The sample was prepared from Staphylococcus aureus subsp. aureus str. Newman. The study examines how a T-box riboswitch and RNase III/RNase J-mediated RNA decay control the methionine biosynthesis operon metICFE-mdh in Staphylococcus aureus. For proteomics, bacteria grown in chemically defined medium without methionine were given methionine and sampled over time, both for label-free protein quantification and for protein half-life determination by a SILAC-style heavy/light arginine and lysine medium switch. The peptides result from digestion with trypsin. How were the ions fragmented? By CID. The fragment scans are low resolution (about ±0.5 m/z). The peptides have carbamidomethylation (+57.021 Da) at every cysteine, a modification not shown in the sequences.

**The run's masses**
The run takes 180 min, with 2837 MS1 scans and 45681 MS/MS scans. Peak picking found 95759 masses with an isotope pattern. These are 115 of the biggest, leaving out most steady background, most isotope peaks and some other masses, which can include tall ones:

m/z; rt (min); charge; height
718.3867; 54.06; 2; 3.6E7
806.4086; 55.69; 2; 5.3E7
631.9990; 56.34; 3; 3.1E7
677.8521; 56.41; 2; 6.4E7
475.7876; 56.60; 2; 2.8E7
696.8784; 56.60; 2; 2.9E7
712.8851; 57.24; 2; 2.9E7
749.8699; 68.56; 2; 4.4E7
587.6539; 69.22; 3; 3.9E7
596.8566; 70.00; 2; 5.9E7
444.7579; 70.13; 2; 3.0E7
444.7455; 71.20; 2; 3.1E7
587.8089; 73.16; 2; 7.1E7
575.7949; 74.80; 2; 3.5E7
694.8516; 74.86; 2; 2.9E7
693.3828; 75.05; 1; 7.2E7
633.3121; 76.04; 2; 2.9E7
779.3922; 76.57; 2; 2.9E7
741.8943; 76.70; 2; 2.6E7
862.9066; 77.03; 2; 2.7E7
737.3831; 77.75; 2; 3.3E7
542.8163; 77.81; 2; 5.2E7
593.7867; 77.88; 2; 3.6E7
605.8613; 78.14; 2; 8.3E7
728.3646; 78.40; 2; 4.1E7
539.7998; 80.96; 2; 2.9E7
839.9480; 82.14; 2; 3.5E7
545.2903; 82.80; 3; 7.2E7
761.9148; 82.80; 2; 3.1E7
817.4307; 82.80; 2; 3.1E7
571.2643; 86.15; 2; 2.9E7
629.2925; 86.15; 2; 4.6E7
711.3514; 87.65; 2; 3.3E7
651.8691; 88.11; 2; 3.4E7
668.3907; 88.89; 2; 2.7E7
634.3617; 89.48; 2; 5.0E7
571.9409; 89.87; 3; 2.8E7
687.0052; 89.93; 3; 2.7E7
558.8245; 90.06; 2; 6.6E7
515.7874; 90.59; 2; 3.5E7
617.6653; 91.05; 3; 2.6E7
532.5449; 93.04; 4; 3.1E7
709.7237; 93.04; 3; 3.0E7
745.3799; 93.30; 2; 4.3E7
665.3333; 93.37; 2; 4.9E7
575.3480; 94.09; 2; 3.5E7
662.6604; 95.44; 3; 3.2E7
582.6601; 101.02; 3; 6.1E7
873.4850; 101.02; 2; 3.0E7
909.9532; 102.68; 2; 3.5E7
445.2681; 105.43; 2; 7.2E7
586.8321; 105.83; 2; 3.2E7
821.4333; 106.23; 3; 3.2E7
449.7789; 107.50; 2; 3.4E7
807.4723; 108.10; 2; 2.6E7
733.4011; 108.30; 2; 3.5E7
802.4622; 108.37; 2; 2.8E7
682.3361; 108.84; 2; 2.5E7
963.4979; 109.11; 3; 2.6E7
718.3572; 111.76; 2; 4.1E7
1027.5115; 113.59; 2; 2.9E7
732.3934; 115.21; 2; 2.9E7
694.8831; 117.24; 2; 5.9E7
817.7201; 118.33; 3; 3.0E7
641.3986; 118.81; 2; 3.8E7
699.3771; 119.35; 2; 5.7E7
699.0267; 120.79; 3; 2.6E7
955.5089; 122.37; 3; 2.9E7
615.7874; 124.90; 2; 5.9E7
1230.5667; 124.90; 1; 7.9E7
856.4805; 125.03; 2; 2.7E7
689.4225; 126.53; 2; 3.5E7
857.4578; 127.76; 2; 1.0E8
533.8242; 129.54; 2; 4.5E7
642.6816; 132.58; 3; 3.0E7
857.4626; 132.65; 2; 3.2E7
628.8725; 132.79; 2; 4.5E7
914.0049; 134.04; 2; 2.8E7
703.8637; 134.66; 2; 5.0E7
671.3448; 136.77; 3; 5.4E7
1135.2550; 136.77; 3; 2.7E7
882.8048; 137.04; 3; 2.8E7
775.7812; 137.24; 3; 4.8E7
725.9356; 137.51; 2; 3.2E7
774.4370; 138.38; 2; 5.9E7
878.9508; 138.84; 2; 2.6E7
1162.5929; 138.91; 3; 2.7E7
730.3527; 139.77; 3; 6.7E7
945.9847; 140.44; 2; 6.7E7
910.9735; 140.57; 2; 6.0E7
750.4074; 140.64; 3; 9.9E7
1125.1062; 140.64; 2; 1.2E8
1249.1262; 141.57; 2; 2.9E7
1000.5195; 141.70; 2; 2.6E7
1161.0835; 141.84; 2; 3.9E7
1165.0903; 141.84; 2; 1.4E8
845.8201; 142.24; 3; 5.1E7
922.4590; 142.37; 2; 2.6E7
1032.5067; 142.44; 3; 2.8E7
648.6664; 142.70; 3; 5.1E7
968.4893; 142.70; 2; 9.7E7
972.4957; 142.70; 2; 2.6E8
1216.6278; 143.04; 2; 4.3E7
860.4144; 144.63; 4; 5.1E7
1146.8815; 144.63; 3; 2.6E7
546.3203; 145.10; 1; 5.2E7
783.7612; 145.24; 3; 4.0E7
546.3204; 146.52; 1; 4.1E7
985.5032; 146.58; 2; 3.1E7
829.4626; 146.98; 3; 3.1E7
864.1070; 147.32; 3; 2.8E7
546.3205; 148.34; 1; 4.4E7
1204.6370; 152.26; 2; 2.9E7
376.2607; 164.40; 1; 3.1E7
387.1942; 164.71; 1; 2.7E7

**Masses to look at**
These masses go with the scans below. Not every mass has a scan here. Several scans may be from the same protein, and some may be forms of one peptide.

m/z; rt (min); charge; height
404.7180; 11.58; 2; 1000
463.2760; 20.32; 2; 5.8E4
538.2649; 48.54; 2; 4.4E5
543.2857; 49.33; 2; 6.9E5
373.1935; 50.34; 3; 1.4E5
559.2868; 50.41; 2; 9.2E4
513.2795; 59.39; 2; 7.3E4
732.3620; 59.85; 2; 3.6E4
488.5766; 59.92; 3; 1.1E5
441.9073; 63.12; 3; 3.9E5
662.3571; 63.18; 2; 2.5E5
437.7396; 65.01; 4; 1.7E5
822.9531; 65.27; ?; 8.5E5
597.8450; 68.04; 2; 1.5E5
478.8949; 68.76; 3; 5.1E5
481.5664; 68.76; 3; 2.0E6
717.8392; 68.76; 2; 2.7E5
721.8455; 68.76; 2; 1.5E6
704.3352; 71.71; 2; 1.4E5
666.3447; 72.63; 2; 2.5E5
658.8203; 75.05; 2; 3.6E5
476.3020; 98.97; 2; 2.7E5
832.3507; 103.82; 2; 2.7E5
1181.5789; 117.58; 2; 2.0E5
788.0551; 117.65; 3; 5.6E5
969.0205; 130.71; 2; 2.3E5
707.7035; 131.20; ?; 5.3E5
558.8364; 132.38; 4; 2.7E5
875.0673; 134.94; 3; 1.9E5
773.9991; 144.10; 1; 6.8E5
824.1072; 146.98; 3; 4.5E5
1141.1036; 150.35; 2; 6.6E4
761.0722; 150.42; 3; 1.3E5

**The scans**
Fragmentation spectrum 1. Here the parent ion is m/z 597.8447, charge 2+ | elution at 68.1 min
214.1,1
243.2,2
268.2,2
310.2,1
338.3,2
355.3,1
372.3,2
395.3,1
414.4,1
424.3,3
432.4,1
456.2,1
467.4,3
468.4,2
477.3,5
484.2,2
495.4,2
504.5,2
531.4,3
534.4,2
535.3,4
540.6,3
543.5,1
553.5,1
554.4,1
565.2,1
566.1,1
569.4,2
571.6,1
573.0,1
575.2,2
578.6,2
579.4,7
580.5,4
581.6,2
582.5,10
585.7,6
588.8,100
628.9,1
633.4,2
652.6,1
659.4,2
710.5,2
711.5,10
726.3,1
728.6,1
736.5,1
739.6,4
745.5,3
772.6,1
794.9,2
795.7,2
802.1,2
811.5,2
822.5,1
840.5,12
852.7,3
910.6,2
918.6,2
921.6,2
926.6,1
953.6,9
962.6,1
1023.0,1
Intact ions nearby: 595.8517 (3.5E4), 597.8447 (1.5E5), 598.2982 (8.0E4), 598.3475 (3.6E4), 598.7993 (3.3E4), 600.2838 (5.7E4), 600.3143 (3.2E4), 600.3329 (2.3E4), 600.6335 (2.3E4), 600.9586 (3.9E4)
Best match: QIIEESAGVLK[Label:13C(6)15N(2)] (prob. 0.99)
Source protein: Chromosome partition protein Smc (smc, A0A0H3K892)
Assignments: y2 at 268.2; y4 at 424.3; y6 at 582.5; y7 at 711.5; y8 at 840.5; y9 at 953.6; b4 at 484.2; b3-NH3 at 338.3; b4-NH3 at 467.4; b9-NH3 at 910.6; precursor-H2O^2 at 588.8

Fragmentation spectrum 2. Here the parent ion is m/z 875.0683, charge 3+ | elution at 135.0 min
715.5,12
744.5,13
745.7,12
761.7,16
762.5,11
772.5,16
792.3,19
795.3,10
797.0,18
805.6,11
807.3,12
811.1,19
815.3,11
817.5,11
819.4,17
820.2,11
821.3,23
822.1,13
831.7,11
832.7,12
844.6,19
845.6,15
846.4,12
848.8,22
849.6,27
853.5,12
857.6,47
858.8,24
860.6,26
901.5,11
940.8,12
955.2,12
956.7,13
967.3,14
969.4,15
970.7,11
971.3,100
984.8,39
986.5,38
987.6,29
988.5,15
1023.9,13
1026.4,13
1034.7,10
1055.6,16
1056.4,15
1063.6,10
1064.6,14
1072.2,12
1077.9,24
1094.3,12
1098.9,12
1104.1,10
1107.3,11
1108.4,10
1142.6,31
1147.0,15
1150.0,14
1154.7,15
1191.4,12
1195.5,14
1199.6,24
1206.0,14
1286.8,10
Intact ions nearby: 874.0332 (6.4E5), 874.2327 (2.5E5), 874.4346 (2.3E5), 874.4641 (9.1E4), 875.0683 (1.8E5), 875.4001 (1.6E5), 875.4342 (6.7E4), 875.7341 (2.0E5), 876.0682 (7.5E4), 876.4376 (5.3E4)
Best match: NVIIEDCYFGPSELPEMGSWNR[Label:13C(6)15N(4)] (prob. 0.35)
Source protein: Rhamnogalacturonase A/B/Epimerase-like pectate lyase domain-containing protein (NWMN_1855, A0A0H3KHK9), if the peptide is right
Assignments: y8 at 986.5; y16^2 at 970.7; b7 at 844.6; b9 at 1154.7; y8+i at 987.6

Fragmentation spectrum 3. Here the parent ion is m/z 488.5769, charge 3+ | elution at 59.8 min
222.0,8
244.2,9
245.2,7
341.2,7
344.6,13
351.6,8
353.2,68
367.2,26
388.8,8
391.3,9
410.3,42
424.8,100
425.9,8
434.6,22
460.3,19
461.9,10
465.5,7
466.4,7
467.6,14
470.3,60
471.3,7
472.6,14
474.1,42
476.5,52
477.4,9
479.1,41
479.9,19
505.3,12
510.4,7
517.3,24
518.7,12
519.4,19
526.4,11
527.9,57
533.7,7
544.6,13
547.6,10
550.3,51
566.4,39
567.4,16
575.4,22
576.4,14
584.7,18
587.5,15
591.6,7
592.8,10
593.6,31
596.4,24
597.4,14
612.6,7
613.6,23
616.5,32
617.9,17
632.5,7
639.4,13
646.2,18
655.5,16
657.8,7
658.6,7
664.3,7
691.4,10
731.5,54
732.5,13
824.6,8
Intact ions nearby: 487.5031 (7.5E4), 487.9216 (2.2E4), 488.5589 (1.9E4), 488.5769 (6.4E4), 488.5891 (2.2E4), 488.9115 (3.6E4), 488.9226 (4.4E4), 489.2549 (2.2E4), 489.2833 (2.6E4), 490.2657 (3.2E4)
Best match: R[Label:13C(6)15N(4)]NEWHDVFGTGK[Label:13C(6)15N(2)] (prob. 0.99)
Source protein: S-ribosylhomocysteine lyase (luxS, A6QIX8)
Assignments: y5 at 517.3; y6 at 616.5; y7 at 731.5; y9^2 at 527.9; b3 at 410.3; b4 at 596.4; b5^2 at 367.2; b6^2 at 424.8; b7^2 at 474.1; b11^2 at 655.5; b10-H2O^2 at 617.9; y7+i at 732.5

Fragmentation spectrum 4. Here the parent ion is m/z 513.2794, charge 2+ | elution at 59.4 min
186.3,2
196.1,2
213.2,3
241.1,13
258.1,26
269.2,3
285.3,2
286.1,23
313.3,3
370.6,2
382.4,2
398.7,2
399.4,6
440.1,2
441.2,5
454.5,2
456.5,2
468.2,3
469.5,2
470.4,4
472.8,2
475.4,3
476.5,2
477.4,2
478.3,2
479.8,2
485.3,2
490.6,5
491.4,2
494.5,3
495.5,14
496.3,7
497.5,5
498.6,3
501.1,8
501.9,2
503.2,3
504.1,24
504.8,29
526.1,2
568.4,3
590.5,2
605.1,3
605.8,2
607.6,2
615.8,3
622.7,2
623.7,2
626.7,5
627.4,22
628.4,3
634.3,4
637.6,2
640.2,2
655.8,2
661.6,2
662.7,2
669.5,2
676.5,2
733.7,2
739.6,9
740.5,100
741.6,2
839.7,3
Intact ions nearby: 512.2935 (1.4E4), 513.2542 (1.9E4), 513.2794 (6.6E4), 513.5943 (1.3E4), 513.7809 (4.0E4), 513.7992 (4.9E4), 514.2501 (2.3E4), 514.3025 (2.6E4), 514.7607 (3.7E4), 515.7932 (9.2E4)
Best match: WVLGEQSAK[Label:13C(6)15N(2)] (prob. 0.99)
Source protein: Chromosome partition protein Smc (smc, A0A0H3K892)
Assignments: y3 at 313.3; y6 at 627.4; y7 at 740.5; y8 at 839.7; b2 at 286.1; b3 at 399.4; a2 at 258.1; precursor-H2O^2 at 504.1; y6+i at 628.4; y7+i at 741.6

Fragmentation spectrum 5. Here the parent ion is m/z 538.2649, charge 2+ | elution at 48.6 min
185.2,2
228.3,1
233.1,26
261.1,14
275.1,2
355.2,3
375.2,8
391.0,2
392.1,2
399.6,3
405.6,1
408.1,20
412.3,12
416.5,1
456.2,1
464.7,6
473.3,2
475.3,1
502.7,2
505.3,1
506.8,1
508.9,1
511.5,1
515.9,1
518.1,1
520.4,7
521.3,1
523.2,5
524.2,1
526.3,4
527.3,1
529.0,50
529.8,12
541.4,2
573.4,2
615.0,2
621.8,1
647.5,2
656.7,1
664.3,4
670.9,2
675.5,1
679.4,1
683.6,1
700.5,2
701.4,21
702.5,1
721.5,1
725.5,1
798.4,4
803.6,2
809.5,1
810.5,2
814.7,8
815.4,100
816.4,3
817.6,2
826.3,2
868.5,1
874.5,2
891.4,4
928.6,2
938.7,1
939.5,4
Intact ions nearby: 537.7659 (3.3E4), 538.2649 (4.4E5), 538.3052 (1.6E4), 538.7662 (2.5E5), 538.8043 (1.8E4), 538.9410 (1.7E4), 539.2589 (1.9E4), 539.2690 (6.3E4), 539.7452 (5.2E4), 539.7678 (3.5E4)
Best match: FINCEGGIR[Label:13C(6)15N(4)] (prob. 0.99)
Source protein: Rhamnogalacturonase A/B/Epimerase-like pectate lyase domain-containing protein (NWMN_1855, A0A0H3KHK9)
Assignments: y3 at 355.2; y4 at 412.3; y6 at 701.4; y7 at 815.4; y7^2 at 408.1; y8^2 at 464.7; b2 at 261.1; b3 at 375.2; b5 at 664.3; b8 at 891.4; y5-H2O at 523.2; y7-NH3 at 798.4; a2 at 233.1; precursor-H2O^2 at 529.0; y5-H2O+i at 524.2; y6+i at 702.5; y7+i at 816.4

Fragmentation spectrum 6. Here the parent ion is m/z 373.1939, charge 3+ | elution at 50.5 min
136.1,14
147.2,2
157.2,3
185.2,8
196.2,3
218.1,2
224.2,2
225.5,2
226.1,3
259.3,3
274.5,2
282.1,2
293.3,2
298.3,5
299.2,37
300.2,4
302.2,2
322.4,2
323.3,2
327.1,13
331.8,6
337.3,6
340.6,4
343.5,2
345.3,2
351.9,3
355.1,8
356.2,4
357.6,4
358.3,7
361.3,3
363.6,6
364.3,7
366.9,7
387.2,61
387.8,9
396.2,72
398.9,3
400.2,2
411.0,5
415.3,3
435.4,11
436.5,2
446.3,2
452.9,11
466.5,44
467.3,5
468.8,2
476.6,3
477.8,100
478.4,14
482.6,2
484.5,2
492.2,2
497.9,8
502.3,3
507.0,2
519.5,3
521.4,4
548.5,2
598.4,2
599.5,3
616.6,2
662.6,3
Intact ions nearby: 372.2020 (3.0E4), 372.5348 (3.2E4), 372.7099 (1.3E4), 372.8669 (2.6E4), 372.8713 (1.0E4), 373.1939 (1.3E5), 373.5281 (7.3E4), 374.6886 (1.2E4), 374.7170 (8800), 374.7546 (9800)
Best match: YYENIHIR[Label:13C(6)15N(4)] (prob. 0.99)
Source protein: Rhamnogalacturonase A/B/Epimerase-like pectate lyase domain-containing protein (NWMN_1855, A0A0H3KHK9)
Assignments: y1 at 185.2; y2 at 298.3; y3 at 435.4; y5 at 662.6; y5^2 at 331.8; y6^2 at 396.2; y7^2 at 477.8; b2 at 327.1; y6-H2O^2 at 387.2; a2 at 299.2; imm. Y at 136.1; y3+i at 436.5

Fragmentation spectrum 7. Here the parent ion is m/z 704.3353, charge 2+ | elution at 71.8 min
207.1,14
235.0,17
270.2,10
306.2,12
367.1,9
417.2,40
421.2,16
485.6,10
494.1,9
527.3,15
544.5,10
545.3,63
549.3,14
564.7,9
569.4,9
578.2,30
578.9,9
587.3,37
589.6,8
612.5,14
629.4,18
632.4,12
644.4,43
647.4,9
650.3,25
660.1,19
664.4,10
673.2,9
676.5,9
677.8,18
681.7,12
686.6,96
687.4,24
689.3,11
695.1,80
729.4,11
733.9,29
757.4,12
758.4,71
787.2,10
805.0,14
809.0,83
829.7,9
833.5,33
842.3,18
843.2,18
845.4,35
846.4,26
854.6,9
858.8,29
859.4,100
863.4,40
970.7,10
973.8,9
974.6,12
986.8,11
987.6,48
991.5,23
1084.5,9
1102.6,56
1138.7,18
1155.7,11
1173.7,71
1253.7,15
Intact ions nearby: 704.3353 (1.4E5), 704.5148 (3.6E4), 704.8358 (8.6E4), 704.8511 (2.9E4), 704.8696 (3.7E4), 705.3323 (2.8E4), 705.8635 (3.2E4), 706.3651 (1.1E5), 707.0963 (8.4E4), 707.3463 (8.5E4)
Best match: SFADQTNVQFDK[Label:13C(6)15N(2)] (prob. 0.99)
Source protein: Chromosome partition protein Smc (smc, A0A0H3K892)
Assignments: y2 at 270.2; y3 at 417.2; y4 at 545.3; y5 at 644.4; y6 at 758.4; y7 at 859.4; y8 at 987.6; y9 at 1102.6; y10 at 1173.7; y10^2 at 587.3; b2 at 235.0; b3 at 306.2; b4 at 421.2; b5 at 549.3; b6 at 650.3; b8 at 863.4; b9 at 991.5; b10 at 1138.7; b11 at 1253.7; y4-H2O at 527.3; y9-H2O at 1084.5; b8-H2O at 845.4; a2 at 207.1; precursor-H2O^2 at 695.1

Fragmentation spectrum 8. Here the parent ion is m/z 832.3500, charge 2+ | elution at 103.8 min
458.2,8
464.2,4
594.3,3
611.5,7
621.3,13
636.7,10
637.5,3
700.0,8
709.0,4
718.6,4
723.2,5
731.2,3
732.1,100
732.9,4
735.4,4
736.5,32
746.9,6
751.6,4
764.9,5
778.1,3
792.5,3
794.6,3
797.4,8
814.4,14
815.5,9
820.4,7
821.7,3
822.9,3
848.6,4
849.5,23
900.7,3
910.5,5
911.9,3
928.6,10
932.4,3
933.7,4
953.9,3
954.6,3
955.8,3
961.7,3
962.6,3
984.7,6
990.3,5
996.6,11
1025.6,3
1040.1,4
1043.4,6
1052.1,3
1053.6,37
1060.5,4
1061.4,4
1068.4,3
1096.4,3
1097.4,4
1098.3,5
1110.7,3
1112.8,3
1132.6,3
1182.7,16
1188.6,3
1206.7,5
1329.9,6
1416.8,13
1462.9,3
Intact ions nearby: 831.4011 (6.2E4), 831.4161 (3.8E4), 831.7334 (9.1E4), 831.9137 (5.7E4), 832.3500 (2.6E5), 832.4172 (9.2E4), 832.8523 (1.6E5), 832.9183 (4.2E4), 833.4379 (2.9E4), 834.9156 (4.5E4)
Best match: SCSFEGFIDYSGER[Label:13C(6)15N(4)] (prob. 0.99)
Source protein: Rhamnogalacturonase A/B/Epimerase-like pectate lyase domain-containing protein (NWMN_1855, A0A0H3KHK9)
Assignments: y4 at 458.2; y5 at 621.3; y6 at 736.5; y7 at 849.5; y8 at 996.6; y9 at 1053.6; y10 at 1182.7; y11 at 1329.9; y12 at 1416.8; b5 at 611.5; b8 at 928.6; b10 at 1206.7; b4-H2O at 464.2; b7-H2O at 797.4; b8-H2O at 910.5; b9-H2O at 1025.6; b10-H2O at 1188.6

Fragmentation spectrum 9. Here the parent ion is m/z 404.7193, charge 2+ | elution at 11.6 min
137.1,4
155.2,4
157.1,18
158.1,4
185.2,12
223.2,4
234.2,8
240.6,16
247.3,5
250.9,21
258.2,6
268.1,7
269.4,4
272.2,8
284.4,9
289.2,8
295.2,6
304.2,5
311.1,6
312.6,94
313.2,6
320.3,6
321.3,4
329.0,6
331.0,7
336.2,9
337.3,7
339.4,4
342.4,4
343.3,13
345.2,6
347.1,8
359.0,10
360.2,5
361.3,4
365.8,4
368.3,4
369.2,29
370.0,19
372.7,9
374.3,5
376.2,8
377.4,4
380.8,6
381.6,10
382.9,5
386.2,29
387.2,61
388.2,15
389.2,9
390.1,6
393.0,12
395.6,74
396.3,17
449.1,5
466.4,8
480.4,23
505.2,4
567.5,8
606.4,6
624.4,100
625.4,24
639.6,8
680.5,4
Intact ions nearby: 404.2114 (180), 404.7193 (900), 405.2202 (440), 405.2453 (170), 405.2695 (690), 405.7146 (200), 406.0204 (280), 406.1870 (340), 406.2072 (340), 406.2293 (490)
Best match: AIGSHASR[Label:13C(6)15N(4)] (prob. 0.99)
Source protein: Rhamnogalacturonase A/B/Epimerase-like pectate lyase domain-containing protein (NWMN_1855, A0A0H3KHK9)
Assignments: y2 at 272.2; y3 at 343.3; y4 at 480.4; y5^2 at 284.4; y6 at 624.4; b5 at 466.4; y1 or b2 at 185.2; y6^2 or b7^2 at 312.6; precursor-H2O^2 at 395.6; y6+i at 625.4

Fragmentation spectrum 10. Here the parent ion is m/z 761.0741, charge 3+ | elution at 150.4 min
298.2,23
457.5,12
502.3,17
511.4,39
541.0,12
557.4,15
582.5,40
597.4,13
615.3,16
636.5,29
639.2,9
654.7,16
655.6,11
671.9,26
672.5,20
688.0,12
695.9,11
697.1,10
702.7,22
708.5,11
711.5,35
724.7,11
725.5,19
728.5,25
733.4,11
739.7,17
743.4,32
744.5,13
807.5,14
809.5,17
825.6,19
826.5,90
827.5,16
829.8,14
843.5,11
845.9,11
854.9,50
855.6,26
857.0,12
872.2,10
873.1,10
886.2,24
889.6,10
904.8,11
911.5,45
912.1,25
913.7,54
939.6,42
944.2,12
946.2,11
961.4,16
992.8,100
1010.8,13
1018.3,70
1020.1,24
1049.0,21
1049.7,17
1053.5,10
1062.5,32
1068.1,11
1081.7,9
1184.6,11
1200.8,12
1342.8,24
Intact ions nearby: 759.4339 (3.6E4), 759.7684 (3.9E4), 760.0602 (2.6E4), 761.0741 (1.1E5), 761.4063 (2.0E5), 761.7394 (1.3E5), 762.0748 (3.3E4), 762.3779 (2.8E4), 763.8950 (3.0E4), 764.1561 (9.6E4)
Best match: SAPFVILDEVEAALDEANVIR[Label:13C(6)15N(4)] (prob. 0.90)
Source protein: Chromosome partition protein Smc (smc, A0A0H3K892)
Assignments: y2 at 298.2; y4 at 511.4; y5 at 582.5; y6 at 711.5; y7 at 826.5; y8 at 939.6; y9 at 1010.8; y10 at 1081.7; y19^2 at 1062.5; b5 at 502.3; b6 at 615.3; b8 at 843.5; b12^2 at 636.5; b13 at 1342.8; b13^2 at 671.9; b17^2 at 886.2; b19^2 at 992.8; b20^2 at 1049.0; y7-NH3 at 809.5; b7 or b14^2 at 728.5; y7+i at 827.5

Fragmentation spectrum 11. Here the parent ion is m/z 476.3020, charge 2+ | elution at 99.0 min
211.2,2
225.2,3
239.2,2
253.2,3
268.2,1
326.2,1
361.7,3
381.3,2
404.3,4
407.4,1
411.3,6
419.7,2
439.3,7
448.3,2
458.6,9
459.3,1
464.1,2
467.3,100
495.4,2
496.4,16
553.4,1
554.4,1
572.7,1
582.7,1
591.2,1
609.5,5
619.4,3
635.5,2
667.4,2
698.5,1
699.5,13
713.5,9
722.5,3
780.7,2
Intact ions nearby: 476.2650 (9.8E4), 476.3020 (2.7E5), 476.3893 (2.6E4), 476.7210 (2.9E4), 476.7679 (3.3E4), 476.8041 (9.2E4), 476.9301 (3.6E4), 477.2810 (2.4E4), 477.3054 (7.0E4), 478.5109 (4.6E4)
Best match: QTLIDIIK[Label:13C(6)15N(2)] (prob. 0.99)
Source protein: Monooxygenase family protein (NWMN_2206, A0A0H3KID8)
Assignments: y4 at 496.4; y5 at 609.5; y6 at 722.5; y6^2 at 361.7; b4-NH3 at 439.3; precursor-H2O^2 at 467.3

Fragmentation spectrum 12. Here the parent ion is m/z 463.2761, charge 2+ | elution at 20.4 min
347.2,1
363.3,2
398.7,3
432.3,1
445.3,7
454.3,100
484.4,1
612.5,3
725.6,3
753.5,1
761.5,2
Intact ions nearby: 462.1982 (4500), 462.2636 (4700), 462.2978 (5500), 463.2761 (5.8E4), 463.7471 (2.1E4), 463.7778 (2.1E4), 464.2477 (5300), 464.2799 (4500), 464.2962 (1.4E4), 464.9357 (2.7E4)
Best match: no confident match

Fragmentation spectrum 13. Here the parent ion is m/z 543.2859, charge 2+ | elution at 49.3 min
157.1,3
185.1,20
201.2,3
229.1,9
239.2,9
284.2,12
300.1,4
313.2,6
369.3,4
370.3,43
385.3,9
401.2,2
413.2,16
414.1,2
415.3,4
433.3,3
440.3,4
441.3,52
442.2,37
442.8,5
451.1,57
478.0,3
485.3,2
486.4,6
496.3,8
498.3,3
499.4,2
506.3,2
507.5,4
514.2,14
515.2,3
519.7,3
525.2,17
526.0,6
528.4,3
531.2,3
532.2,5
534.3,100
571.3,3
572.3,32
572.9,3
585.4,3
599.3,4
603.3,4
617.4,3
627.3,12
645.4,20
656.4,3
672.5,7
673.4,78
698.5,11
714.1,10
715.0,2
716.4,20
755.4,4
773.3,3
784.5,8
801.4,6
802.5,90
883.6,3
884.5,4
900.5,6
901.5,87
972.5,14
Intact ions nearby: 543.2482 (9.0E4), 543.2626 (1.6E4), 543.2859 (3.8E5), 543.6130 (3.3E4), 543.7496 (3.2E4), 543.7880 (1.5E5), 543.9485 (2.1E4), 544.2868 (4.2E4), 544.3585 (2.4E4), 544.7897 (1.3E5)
Best match: IAVETMAGQR[Label:13C(6)15N(4)] (prob. 0.99)
Source protein: Uncharacterized protein (ACR79_06565, W8TPW5)
Assignments: y2 at 313.2; y3 at 370.3; y4 at 441.3; y5 at 572.3; y6 at 673.4; y7 at 802.5; y8 at 901.5; y8^2 at 451.1; y9 at 972.5; b3 at 284.2; b4 at 413.2; b5 at 514.2; b6 at 645.4; b7 at 716.4; b8 at 773.3; y6-NH3 at 656.4; y7-H2O at 784.5; b5-H2O at 496.3; b6-H2O at 627.3; b7-H2O at 698.5; b8-H2O at 755.4; a2 at 157.1; a4 at 385.3; a6 at 617.4; y1 or b2 at 185.1; precursor-H2O^2 at 534.3; b4+i at 414.1; b5+i at 515.2

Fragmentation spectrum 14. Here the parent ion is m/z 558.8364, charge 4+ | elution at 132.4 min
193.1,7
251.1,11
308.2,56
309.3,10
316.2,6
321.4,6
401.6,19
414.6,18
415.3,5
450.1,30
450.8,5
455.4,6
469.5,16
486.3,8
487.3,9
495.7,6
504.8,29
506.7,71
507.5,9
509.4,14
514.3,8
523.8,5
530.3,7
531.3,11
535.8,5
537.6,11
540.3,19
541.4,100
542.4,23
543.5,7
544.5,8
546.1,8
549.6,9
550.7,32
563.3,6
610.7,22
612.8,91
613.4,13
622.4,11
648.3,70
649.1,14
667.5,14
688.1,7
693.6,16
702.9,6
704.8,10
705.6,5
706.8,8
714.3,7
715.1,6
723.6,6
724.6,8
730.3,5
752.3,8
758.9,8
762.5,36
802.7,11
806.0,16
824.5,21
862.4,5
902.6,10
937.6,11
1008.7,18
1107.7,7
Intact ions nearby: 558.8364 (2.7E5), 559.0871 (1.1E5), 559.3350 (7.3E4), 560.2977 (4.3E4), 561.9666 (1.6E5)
Best match: IGPLQISDIAVLIAVSSPHR[Label:13C(6)15N(4)]K[Label:13C(6)15N(2)] (prob. 0.99)
Source protein: Molybdopterin synthase catalytic subunit (moaE, P65400)
Assignments: y2 at 321.4; y9^2 at 506.7; y10^2 at 563.3; y11^2 at 612.8; y12^2 at 648.3; y14^2 at 762.5; y15^2 at 806.0; b5 at 509.4; b6 at 622.4; b8 at 824.5; b9 at 937.6; b9^2 at 469.5; b10 at 1008.7; b10^2 at 504.8; b11 at 1107.7; b13^2 at 667.5; b14^2 at 702.9; b15^2 at 752.3; b20^3 at 693.6

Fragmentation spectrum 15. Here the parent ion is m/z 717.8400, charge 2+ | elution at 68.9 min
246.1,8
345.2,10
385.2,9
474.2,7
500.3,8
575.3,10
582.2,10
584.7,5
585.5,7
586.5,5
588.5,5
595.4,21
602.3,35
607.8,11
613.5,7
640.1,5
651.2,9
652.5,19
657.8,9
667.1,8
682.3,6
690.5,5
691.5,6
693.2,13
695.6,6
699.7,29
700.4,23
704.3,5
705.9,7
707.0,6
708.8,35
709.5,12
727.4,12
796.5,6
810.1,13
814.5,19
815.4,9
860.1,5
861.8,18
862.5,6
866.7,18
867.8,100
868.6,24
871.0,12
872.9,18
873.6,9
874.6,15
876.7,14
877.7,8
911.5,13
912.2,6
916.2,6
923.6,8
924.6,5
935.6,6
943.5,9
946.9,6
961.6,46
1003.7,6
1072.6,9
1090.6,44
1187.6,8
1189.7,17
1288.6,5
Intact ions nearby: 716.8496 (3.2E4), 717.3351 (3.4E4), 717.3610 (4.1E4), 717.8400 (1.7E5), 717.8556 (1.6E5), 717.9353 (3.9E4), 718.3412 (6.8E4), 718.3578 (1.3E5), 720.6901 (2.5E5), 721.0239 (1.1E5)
Best match: MNVESFNLDHTK (prob. 0.99)
Source protein: S-ribosylhomocysteine lyase (luxS, A6QIX8)
Assignments: y3 at 385.2; y4 at 500.3; y5 at 613.5; y6 at 727.4; y7 at 874.6; y8 at 961.6; y9 at 1090.6; y10 at 1189.7; y11^2 at 652.5; b2 at 246.1; b3 at 345.2; b4 at 474.2; b8 at 935.6; b10 at 1187.6; b11 at 1288.6; y8-H2O at 943.5; y9-H2O at 1072.6; b6-H2O at 690.5; b6-NH3 at 691.5; y5-H2O or y10^2 at 595.4; precursor-H2O^2 at 708.8

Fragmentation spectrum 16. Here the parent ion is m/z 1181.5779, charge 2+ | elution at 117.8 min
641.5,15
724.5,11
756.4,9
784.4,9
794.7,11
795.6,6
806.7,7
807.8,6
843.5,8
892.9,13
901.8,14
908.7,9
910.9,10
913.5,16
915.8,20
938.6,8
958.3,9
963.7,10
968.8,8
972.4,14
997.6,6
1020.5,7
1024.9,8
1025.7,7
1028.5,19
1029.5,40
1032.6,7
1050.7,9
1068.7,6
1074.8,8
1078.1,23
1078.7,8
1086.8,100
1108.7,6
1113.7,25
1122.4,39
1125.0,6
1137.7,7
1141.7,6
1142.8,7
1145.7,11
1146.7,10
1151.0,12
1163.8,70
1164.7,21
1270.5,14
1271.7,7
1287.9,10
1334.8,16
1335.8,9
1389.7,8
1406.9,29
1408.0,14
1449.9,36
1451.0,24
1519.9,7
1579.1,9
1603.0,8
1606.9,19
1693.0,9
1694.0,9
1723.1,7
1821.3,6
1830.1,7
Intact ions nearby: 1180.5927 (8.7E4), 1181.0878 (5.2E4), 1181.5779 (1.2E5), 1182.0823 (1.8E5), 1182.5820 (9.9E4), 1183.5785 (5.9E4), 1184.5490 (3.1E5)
Best match: DVVLDVDSIK[Label:13C(6)15N(2)]EIDENHLNDAT (prob. 0.99)
Source protein: Uncharacterized protein (ACR79_06565, W8TPW5)
Assignments: y7 at 784.4; y8 at 913.5; y9 at 1028.5; y10 at 1141.7; y13 at 1519.9; y14 at 1606.9; y17^2 at 968.8; b6 at 641.5; b7 at 756.4; b8 at 843.5; b12 at 1334.8; b13 at 1449.9; b15 at 1693.0; b16 at 1830.1; b16^2 at 915.8; b18^2 at 1029.5; b19^2 at 1086.8; b20^2 at 1122.4; y12-NH3 at 1389.7; b9-H2O at 938.6; y19^2 or b10-H2O at 1074.8; b12+i at 1335.8; b13+i at 1451.0; b15+i at 1694.0

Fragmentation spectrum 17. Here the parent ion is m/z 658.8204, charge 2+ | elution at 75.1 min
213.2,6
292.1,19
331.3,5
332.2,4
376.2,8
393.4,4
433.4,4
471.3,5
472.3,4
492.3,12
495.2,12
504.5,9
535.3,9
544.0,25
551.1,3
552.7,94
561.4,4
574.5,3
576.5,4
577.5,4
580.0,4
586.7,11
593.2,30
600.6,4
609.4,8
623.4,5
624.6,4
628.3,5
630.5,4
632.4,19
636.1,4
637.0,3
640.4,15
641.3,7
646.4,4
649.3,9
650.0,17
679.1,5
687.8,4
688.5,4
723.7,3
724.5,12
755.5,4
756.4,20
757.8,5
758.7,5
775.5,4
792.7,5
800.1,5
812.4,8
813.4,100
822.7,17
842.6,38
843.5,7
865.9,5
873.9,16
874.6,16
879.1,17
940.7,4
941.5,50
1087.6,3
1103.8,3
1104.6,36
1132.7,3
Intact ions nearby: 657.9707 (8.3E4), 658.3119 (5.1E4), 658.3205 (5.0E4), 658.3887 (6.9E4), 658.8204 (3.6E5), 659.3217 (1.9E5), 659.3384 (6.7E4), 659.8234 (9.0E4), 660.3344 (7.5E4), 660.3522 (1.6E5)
Best match: VLYQGYTCFR[Label:13C(6)15N(4)] (prob. 0.99)
Source protein: Monooxygenase family protein (NWMN_2206, A0A0H3KID8)
Assignments: y2 at 332.2; y3 at 492.3; y4 at 593.2; y5 at 756.4; y6 at 813.4; y7 at 941.5; y7^2 at 471.3; y8 at 1104.6; y8^2 at 552.7; y9^2 at 609.4; b2 at 213.2; b3 at 376.2; b4 at 504.5; b5 at 561.4; b6 at 724.5; b9 at 1132.7; y8-H2O^2 at 544.0; precursor-H2O^2 at 650.0

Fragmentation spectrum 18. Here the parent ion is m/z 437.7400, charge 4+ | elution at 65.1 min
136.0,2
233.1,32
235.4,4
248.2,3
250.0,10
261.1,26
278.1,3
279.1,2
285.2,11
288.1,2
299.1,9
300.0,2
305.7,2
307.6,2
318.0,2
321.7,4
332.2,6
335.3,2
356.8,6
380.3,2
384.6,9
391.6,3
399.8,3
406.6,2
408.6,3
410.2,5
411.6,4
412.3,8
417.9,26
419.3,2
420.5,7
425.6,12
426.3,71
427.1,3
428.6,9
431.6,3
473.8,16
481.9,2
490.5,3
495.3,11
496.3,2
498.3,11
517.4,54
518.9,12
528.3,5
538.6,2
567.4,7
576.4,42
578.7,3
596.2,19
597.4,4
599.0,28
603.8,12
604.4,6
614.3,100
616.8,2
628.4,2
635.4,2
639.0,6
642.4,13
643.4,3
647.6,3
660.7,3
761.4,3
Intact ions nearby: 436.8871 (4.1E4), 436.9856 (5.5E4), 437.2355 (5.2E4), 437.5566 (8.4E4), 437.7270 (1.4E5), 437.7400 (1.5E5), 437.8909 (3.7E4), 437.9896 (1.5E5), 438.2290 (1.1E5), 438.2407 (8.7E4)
Best match: unknown

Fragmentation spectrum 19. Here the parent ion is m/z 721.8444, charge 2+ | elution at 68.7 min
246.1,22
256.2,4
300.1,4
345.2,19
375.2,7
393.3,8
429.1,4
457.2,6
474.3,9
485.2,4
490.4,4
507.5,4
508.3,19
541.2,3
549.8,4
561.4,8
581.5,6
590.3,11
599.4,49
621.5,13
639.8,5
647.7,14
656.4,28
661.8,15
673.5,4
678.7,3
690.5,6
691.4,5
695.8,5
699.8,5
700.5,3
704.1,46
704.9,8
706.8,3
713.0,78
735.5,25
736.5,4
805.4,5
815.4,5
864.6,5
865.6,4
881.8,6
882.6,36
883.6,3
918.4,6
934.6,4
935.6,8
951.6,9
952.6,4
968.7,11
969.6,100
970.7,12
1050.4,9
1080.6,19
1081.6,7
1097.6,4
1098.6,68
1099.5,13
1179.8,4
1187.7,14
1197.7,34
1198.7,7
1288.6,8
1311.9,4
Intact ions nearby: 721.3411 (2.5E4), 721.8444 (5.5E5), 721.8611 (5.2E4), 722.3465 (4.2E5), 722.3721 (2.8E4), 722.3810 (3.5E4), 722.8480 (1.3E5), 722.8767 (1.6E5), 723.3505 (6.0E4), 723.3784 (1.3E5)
Compared with scan 15, the neutral mass is about 8.01 Da heavier. Recurring here: scan 15's b2, b3, b4, b8, b10 and b11. Shifted by that mass: scan 15's y3 to 393.3, y4 to 508.3, y5 to 621.5, y6 to 735.5, y7 to 882.6.
Best match: MNVESFNLDHTK[Label:13C(6)15N(2)] (prob. 0.99)
Source protein: S-ribosylhomocysteine lyase (luxS, A6QIX8)
Assignments: y2 at 256.2; y3 at 393.3; y4 at 508.3; y5 at 621.5; y6 at 735.5; y7 at 882.6; y8 at 969.6; y9 at 1098.6; y10 at 1197.7; y10^2 at 599.4; y11 at 1311.9; y11^2 at 656.4; b2 at 246.1; b3 at 345.2; b4 at 474.3; b5 at 561.4; b8 at 935.6; b9 at 1050.4; b10 at 1187.7; b11 at 1288.6; y3-H2O at 375.2; y4-H2O at 490.4; y7-H2O at 864.6; y8-H2O at 951.6; y9-H2O at 1080.6; y10-H2O at 1179.8; b4-NH3 at 457.2; b6-H2O at 690.5; b7-NH3 at 805.4; b8-NH3 at 918.4; precursor-H2O^2 at 713.0; y6+i at 736.5; y7+i at 883.6; y8+i at 970.7; y9+i at 1099.5; y10+i at 1198.7

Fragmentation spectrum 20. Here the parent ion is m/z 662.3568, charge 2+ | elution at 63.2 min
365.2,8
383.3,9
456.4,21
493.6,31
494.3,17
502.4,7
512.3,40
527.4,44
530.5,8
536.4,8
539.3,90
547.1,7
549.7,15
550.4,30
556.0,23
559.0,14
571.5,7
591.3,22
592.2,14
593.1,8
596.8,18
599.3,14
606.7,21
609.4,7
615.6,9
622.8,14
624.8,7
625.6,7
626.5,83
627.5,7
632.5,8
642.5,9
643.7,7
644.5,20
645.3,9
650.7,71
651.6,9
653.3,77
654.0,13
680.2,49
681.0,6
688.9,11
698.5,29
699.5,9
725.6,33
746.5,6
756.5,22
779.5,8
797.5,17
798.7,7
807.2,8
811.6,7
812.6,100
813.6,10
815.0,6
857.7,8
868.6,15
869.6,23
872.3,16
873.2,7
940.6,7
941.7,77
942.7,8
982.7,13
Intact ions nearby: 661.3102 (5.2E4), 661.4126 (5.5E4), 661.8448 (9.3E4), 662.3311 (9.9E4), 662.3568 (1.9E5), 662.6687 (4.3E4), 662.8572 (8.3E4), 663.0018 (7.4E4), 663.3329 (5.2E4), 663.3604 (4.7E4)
Best match: MDK[Label:13C(6)15N(2)]ESVVASLAR[Label:13C(6)15N(4)] (prob. 0.99)
Source protein: Uncharacterized protein (ACR79_06565, W8TPW5)
Assignments: y4 at 456.4; y5 at 527.4; y6 at 626.5; y7 at 725.6; y8 at 812.6; y9 at 941.7; y10^2 at 539.3; b3 at 383.3; b4 at 512.3; b5 at 599.3; b6 at 698.5; b7 at 797.5; b8 at 868.6; y6-NH3 at 609.4; b3-H2O at 365.2; b4-H2O at 494.3; b7-H2O at 779.5; a5 at 571.5; precursor-H2O^2 at 653.3; y6+i at 627.5; b6+i at 699.5; b7+i at 798.7; y8+i at 813.6; y9+i at 942.7

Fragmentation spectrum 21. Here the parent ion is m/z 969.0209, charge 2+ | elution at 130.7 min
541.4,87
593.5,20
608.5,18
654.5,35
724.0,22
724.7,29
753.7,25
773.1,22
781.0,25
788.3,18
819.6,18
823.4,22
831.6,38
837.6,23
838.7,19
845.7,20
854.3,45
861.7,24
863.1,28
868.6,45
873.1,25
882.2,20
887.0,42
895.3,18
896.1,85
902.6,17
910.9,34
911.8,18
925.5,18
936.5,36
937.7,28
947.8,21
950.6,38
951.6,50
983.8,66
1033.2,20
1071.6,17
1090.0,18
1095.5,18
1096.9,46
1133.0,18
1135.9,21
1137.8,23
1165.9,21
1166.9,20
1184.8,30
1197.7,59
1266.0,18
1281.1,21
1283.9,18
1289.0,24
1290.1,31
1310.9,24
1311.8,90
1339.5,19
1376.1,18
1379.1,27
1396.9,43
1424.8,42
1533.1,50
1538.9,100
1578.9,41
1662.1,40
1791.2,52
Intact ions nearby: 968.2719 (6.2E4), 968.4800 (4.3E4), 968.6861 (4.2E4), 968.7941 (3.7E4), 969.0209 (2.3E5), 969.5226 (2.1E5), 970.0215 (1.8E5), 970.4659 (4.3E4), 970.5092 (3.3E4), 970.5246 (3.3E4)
Best match: LVSVNLNTIDDVLK[Label:13C(6)15N(2)]EEQ (prob. 0.99)
Source protein: Chromosome partition protein Smc (smc, A0A0H3K892)
Assignments: y4 at 541.4; y5 at 654.5; y6 at 753.7; y7 at 868.6; y8 at 983.8; y9 at 1096.9; y10 at 1197.7; y11 at 1311.8; y12 at 1424.8; y13 at 1538.9; y14^2 at 819.6; y15^2 at 863.1; b11 at 1184.8; b12 at 1283.9; b13 at 1396.9; b14 at 1533.1; b15 at 1662.1; b15^2 at 831.6; b16 at 1791.2; b16^2 at 896.1; b6-H2O at 608.5

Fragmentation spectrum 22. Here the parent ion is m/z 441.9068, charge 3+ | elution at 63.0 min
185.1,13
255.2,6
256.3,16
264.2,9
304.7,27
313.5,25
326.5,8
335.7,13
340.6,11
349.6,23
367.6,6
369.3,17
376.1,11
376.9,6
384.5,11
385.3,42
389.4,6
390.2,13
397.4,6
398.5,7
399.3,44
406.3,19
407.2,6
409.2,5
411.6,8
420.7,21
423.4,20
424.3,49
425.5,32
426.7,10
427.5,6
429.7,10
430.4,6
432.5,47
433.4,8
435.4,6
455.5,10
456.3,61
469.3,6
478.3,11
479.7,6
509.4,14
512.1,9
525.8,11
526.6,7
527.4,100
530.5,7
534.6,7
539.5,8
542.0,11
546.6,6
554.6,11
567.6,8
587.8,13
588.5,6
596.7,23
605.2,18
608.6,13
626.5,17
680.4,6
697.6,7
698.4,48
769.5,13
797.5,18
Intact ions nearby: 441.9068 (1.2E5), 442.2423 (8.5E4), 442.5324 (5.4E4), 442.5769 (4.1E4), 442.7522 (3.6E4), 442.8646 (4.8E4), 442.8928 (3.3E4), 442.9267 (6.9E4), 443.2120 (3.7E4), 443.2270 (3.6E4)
The same neutral mass as scan 20, at another charge and at about the same time. The peaks in common include that scan's b6, b7, y4, y5, y6 and y10^2.
Best match: MDK[Label:13C(6)15N(2)]ESVVASLAR[Label:13C(6)15N(4)] (prob. 0.99)
Source protein: Uncharacterized protein (ACR79_06565, W8TPW5)
Assignments: y1 at 185.1; y2 at 256.3; y3 at 369.3; y4 at 456.3; y5 at 527.4; y5^2 at 264.2; y6 at 626.5; y10^2 at 539.5; b6 at 698.4; b7 at 797.5; b7^2 at 399.3; b9^2 at 478.3; y5-H2O at 509.4; b6-H2O at 680.4; b9-H2O^2 at 469.3

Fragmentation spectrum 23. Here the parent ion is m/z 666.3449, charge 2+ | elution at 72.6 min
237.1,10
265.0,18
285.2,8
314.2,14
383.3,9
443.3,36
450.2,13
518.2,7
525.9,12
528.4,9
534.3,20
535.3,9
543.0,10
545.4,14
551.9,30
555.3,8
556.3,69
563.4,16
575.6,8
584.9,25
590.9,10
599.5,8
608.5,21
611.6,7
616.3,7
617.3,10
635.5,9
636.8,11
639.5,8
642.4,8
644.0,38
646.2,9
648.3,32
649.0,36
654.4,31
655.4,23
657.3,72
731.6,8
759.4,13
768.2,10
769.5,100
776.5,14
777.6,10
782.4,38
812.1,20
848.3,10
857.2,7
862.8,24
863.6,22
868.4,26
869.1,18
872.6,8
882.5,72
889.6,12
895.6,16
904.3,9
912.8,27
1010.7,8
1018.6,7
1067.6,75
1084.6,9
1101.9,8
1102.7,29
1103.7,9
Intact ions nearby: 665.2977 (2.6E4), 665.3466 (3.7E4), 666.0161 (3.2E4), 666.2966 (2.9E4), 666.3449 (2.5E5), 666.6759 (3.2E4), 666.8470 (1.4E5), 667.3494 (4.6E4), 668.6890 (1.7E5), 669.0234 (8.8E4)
Best match: YTGQLNVLEER[Label:13C(6)15N(4)] (prob. 0.99)
Source protein: Chromosome partition protein Smc (smc, A0A0H3K892)
Assignments: y2 at 314.2; y3 at 443.3; y4 at 556.3; y5 at 655.4; y6 at 769.5; y7 at 882.5; y8 at 1010.7; y9 at 1067.6; y9^2 at 534.3; y10^2 at 584.9; b2 at 265.0; b4 at 450.2; b5 at 563.4; b7 at 776.5; b8 at 889.6; b9 at 1018.6; b7-NH3 at 759.4; a2 at 237.1; precursor-H2O^2 at 657.3

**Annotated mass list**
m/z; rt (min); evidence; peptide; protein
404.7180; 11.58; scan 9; AIGSHASR[Label:13C(6)15N(4)]; Rhamnogalacturonase A/B/Epimerase-like pectate lyase domain-containing protein (A0A0H3KHK9)
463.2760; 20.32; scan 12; unknown; -
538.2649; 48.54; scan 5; FINCEGGIR[Label:13C(6)15N(4)]; Rhamnogalacturonase A/B/Epimerase-like pectate lyase domain-containing protein (A0A0H3KHK9)
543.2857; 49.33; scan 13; IAVETMAGQR[Label:13C(6)15N(4)]; Uncharacterized protein (W8TPW5)
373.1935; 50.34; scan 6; YYENIHIR[Label:13C(6)15N(4)]; Rhamnogalacturonase A/B/Epimerase-like pectate lyase domain-containing protein (A0A0H3KHK9)
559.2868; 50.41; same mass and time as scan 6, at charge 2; YYENIHIR[Label:13C(6)15N(4)]; Rhamnogalacturonase A/B/Epimerase-like pectate lyase domain-containing protein (A0A0H3KHK9)
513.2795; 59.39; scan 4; WVLGEQSAK[Label:13C(6)15N(2)]; smc
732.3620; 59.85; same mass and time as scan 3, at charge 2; R[Label:13C(6)15N(4)]NEWHDVFGTGK[Label:13C(6)15N(2)]; luxS
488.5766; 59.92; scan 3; R[Label:13C(6)15N(4)]NEWHDVFGTGK[Label:13C(6)15N(2)]; luxS
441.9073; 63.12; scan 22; MDK[Label:13C(6)15N(2)]ESVVASLAR[Label:13C(6)15N(4)]; Uncharacterized protein (W8TPW5)
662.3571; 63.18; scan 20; MDK[Label:13C(6)15N(2)]ESVVASLAR[Label:13C(6)15N(4)]; Uncharacterized protein (W8TPW5)
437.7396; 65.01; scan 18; unknown; -
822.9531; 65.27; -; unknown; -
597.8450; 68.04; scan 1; QIIEESAGVLK[Label:13C(6)15N(2)]; smc
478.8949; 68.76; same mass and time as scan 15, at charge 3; MNVESFNLDHTK; luxS
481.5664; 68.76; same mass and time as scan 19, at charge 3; MNVESFNLDHTK[Label:13C(6)15N(2)]; luxS
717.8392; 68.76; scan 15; MNVESFNLDHTK; luxS
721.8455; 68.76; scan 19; MNVESFNLDHTK[Label:13C(6)15N(2)]; luxS
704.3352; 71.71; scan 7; SFADQTNVQFDK[Label:13C(6)15N(2)]; smc
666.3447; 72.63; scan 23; YTGQLNVLEER[Label:13C(6)15N(4)]; smc
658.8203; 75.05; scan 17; VLYQGYTCFR[Label:13C(6)15N(4)]; Monooxygenase family protein (A0A0H3KID8)
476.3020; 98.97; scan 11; QTLIDIIK[Label:13C(6)15N(2)]; Monooxygenase family protein (A0A0H3KID8)
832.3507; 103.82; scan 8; SCSFEGFIDYSGER[Label:13C(6)15N(4)]; Rhamnogalacturonase A/B/Epimerase-like pectate lyase domain-containing protein (A0A0H3KHK9)
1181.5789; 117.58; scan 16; DVVLDVDSIK[Label:13C(6)15N(2)]EIDENHLNDAT; Uncharacterized protein (W8TPW5)
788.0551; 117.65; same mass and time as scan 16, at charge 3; DVVLDVDSIK[Label:13C(6)15N(2)]EIDENHLNDAT; Uncharacterized protein (W8TPW5)
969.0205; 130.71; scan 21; LVSVNLNTIDDVLK[Label:13C(6)15N(2)]EEQ; smc
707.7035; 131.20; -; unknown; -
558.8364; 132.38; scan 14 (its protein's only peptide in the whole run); IGPLQISDIAVLIAVSSPHR[Label:13C(6)15N(4)]K[Label:13C(6)15N(2)]; moaE (rests on one peptide)
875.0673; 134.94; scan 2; NVIIEDCYFGPSELPEMGSWNR[Label:13C(6)15N(4)] (only a guess); Rhamnogalacturonase A/B/Epimerase-like pectate lyase domain-containing protein (A0A0H3KHK9), if the peptide is right
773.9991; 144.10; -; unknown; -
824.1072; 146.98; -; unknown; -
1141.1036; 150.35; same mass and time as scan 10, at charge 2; SAPFVILDEVEAALDEANVIR[Label:13C(6)15N(4)]; smc
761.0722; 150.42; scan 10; SAPFVILDEVEAALDEANVIR[Label:13C(6)15N(4)]; smc

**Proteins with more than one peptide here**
- Scans 1, 4, 7, 10, 21 and 23: 6 peptides of Chromosome partition protein Smc (smc, A0A0H3K892). These scans cover residues 14-25, 47-55, 160-170, 301-311, 1109-1129 and 1172-1188 of its 1188 residues.
- Scans 3, 15 and 19: 2 peptides of S-ribosylhomocysteine lyase (luxS, A6QIX8). These scans cover residues 4-15 and 145-156 of its 156 residues.
- Scans 5, 6, 8 and 9: 4 peptides of Rhamnogalacturonase A/B/Epimerase-like pectate lyase domain-containing protein (NWMN_1855, A0A0H3KHK9). These scans cover residues 149-162, 213-220, 224-231 and 258-266 of its 365 residues. Scan 2 may belong here too.
- Scans 11 and 17: 2 peptides of Monooxygenase family protein (NWMN_2206, A0A0H3KID8). These scans cover residues 98-105 and 164-173 of its 374 residues.
- Scans 13, 16, 20 and 22: 3 peptides of Uncharacterized protein (ACR79_06565, W8TPW5). These scans cover residues 1-12, 16-25 and 47-67 of its 67 residues.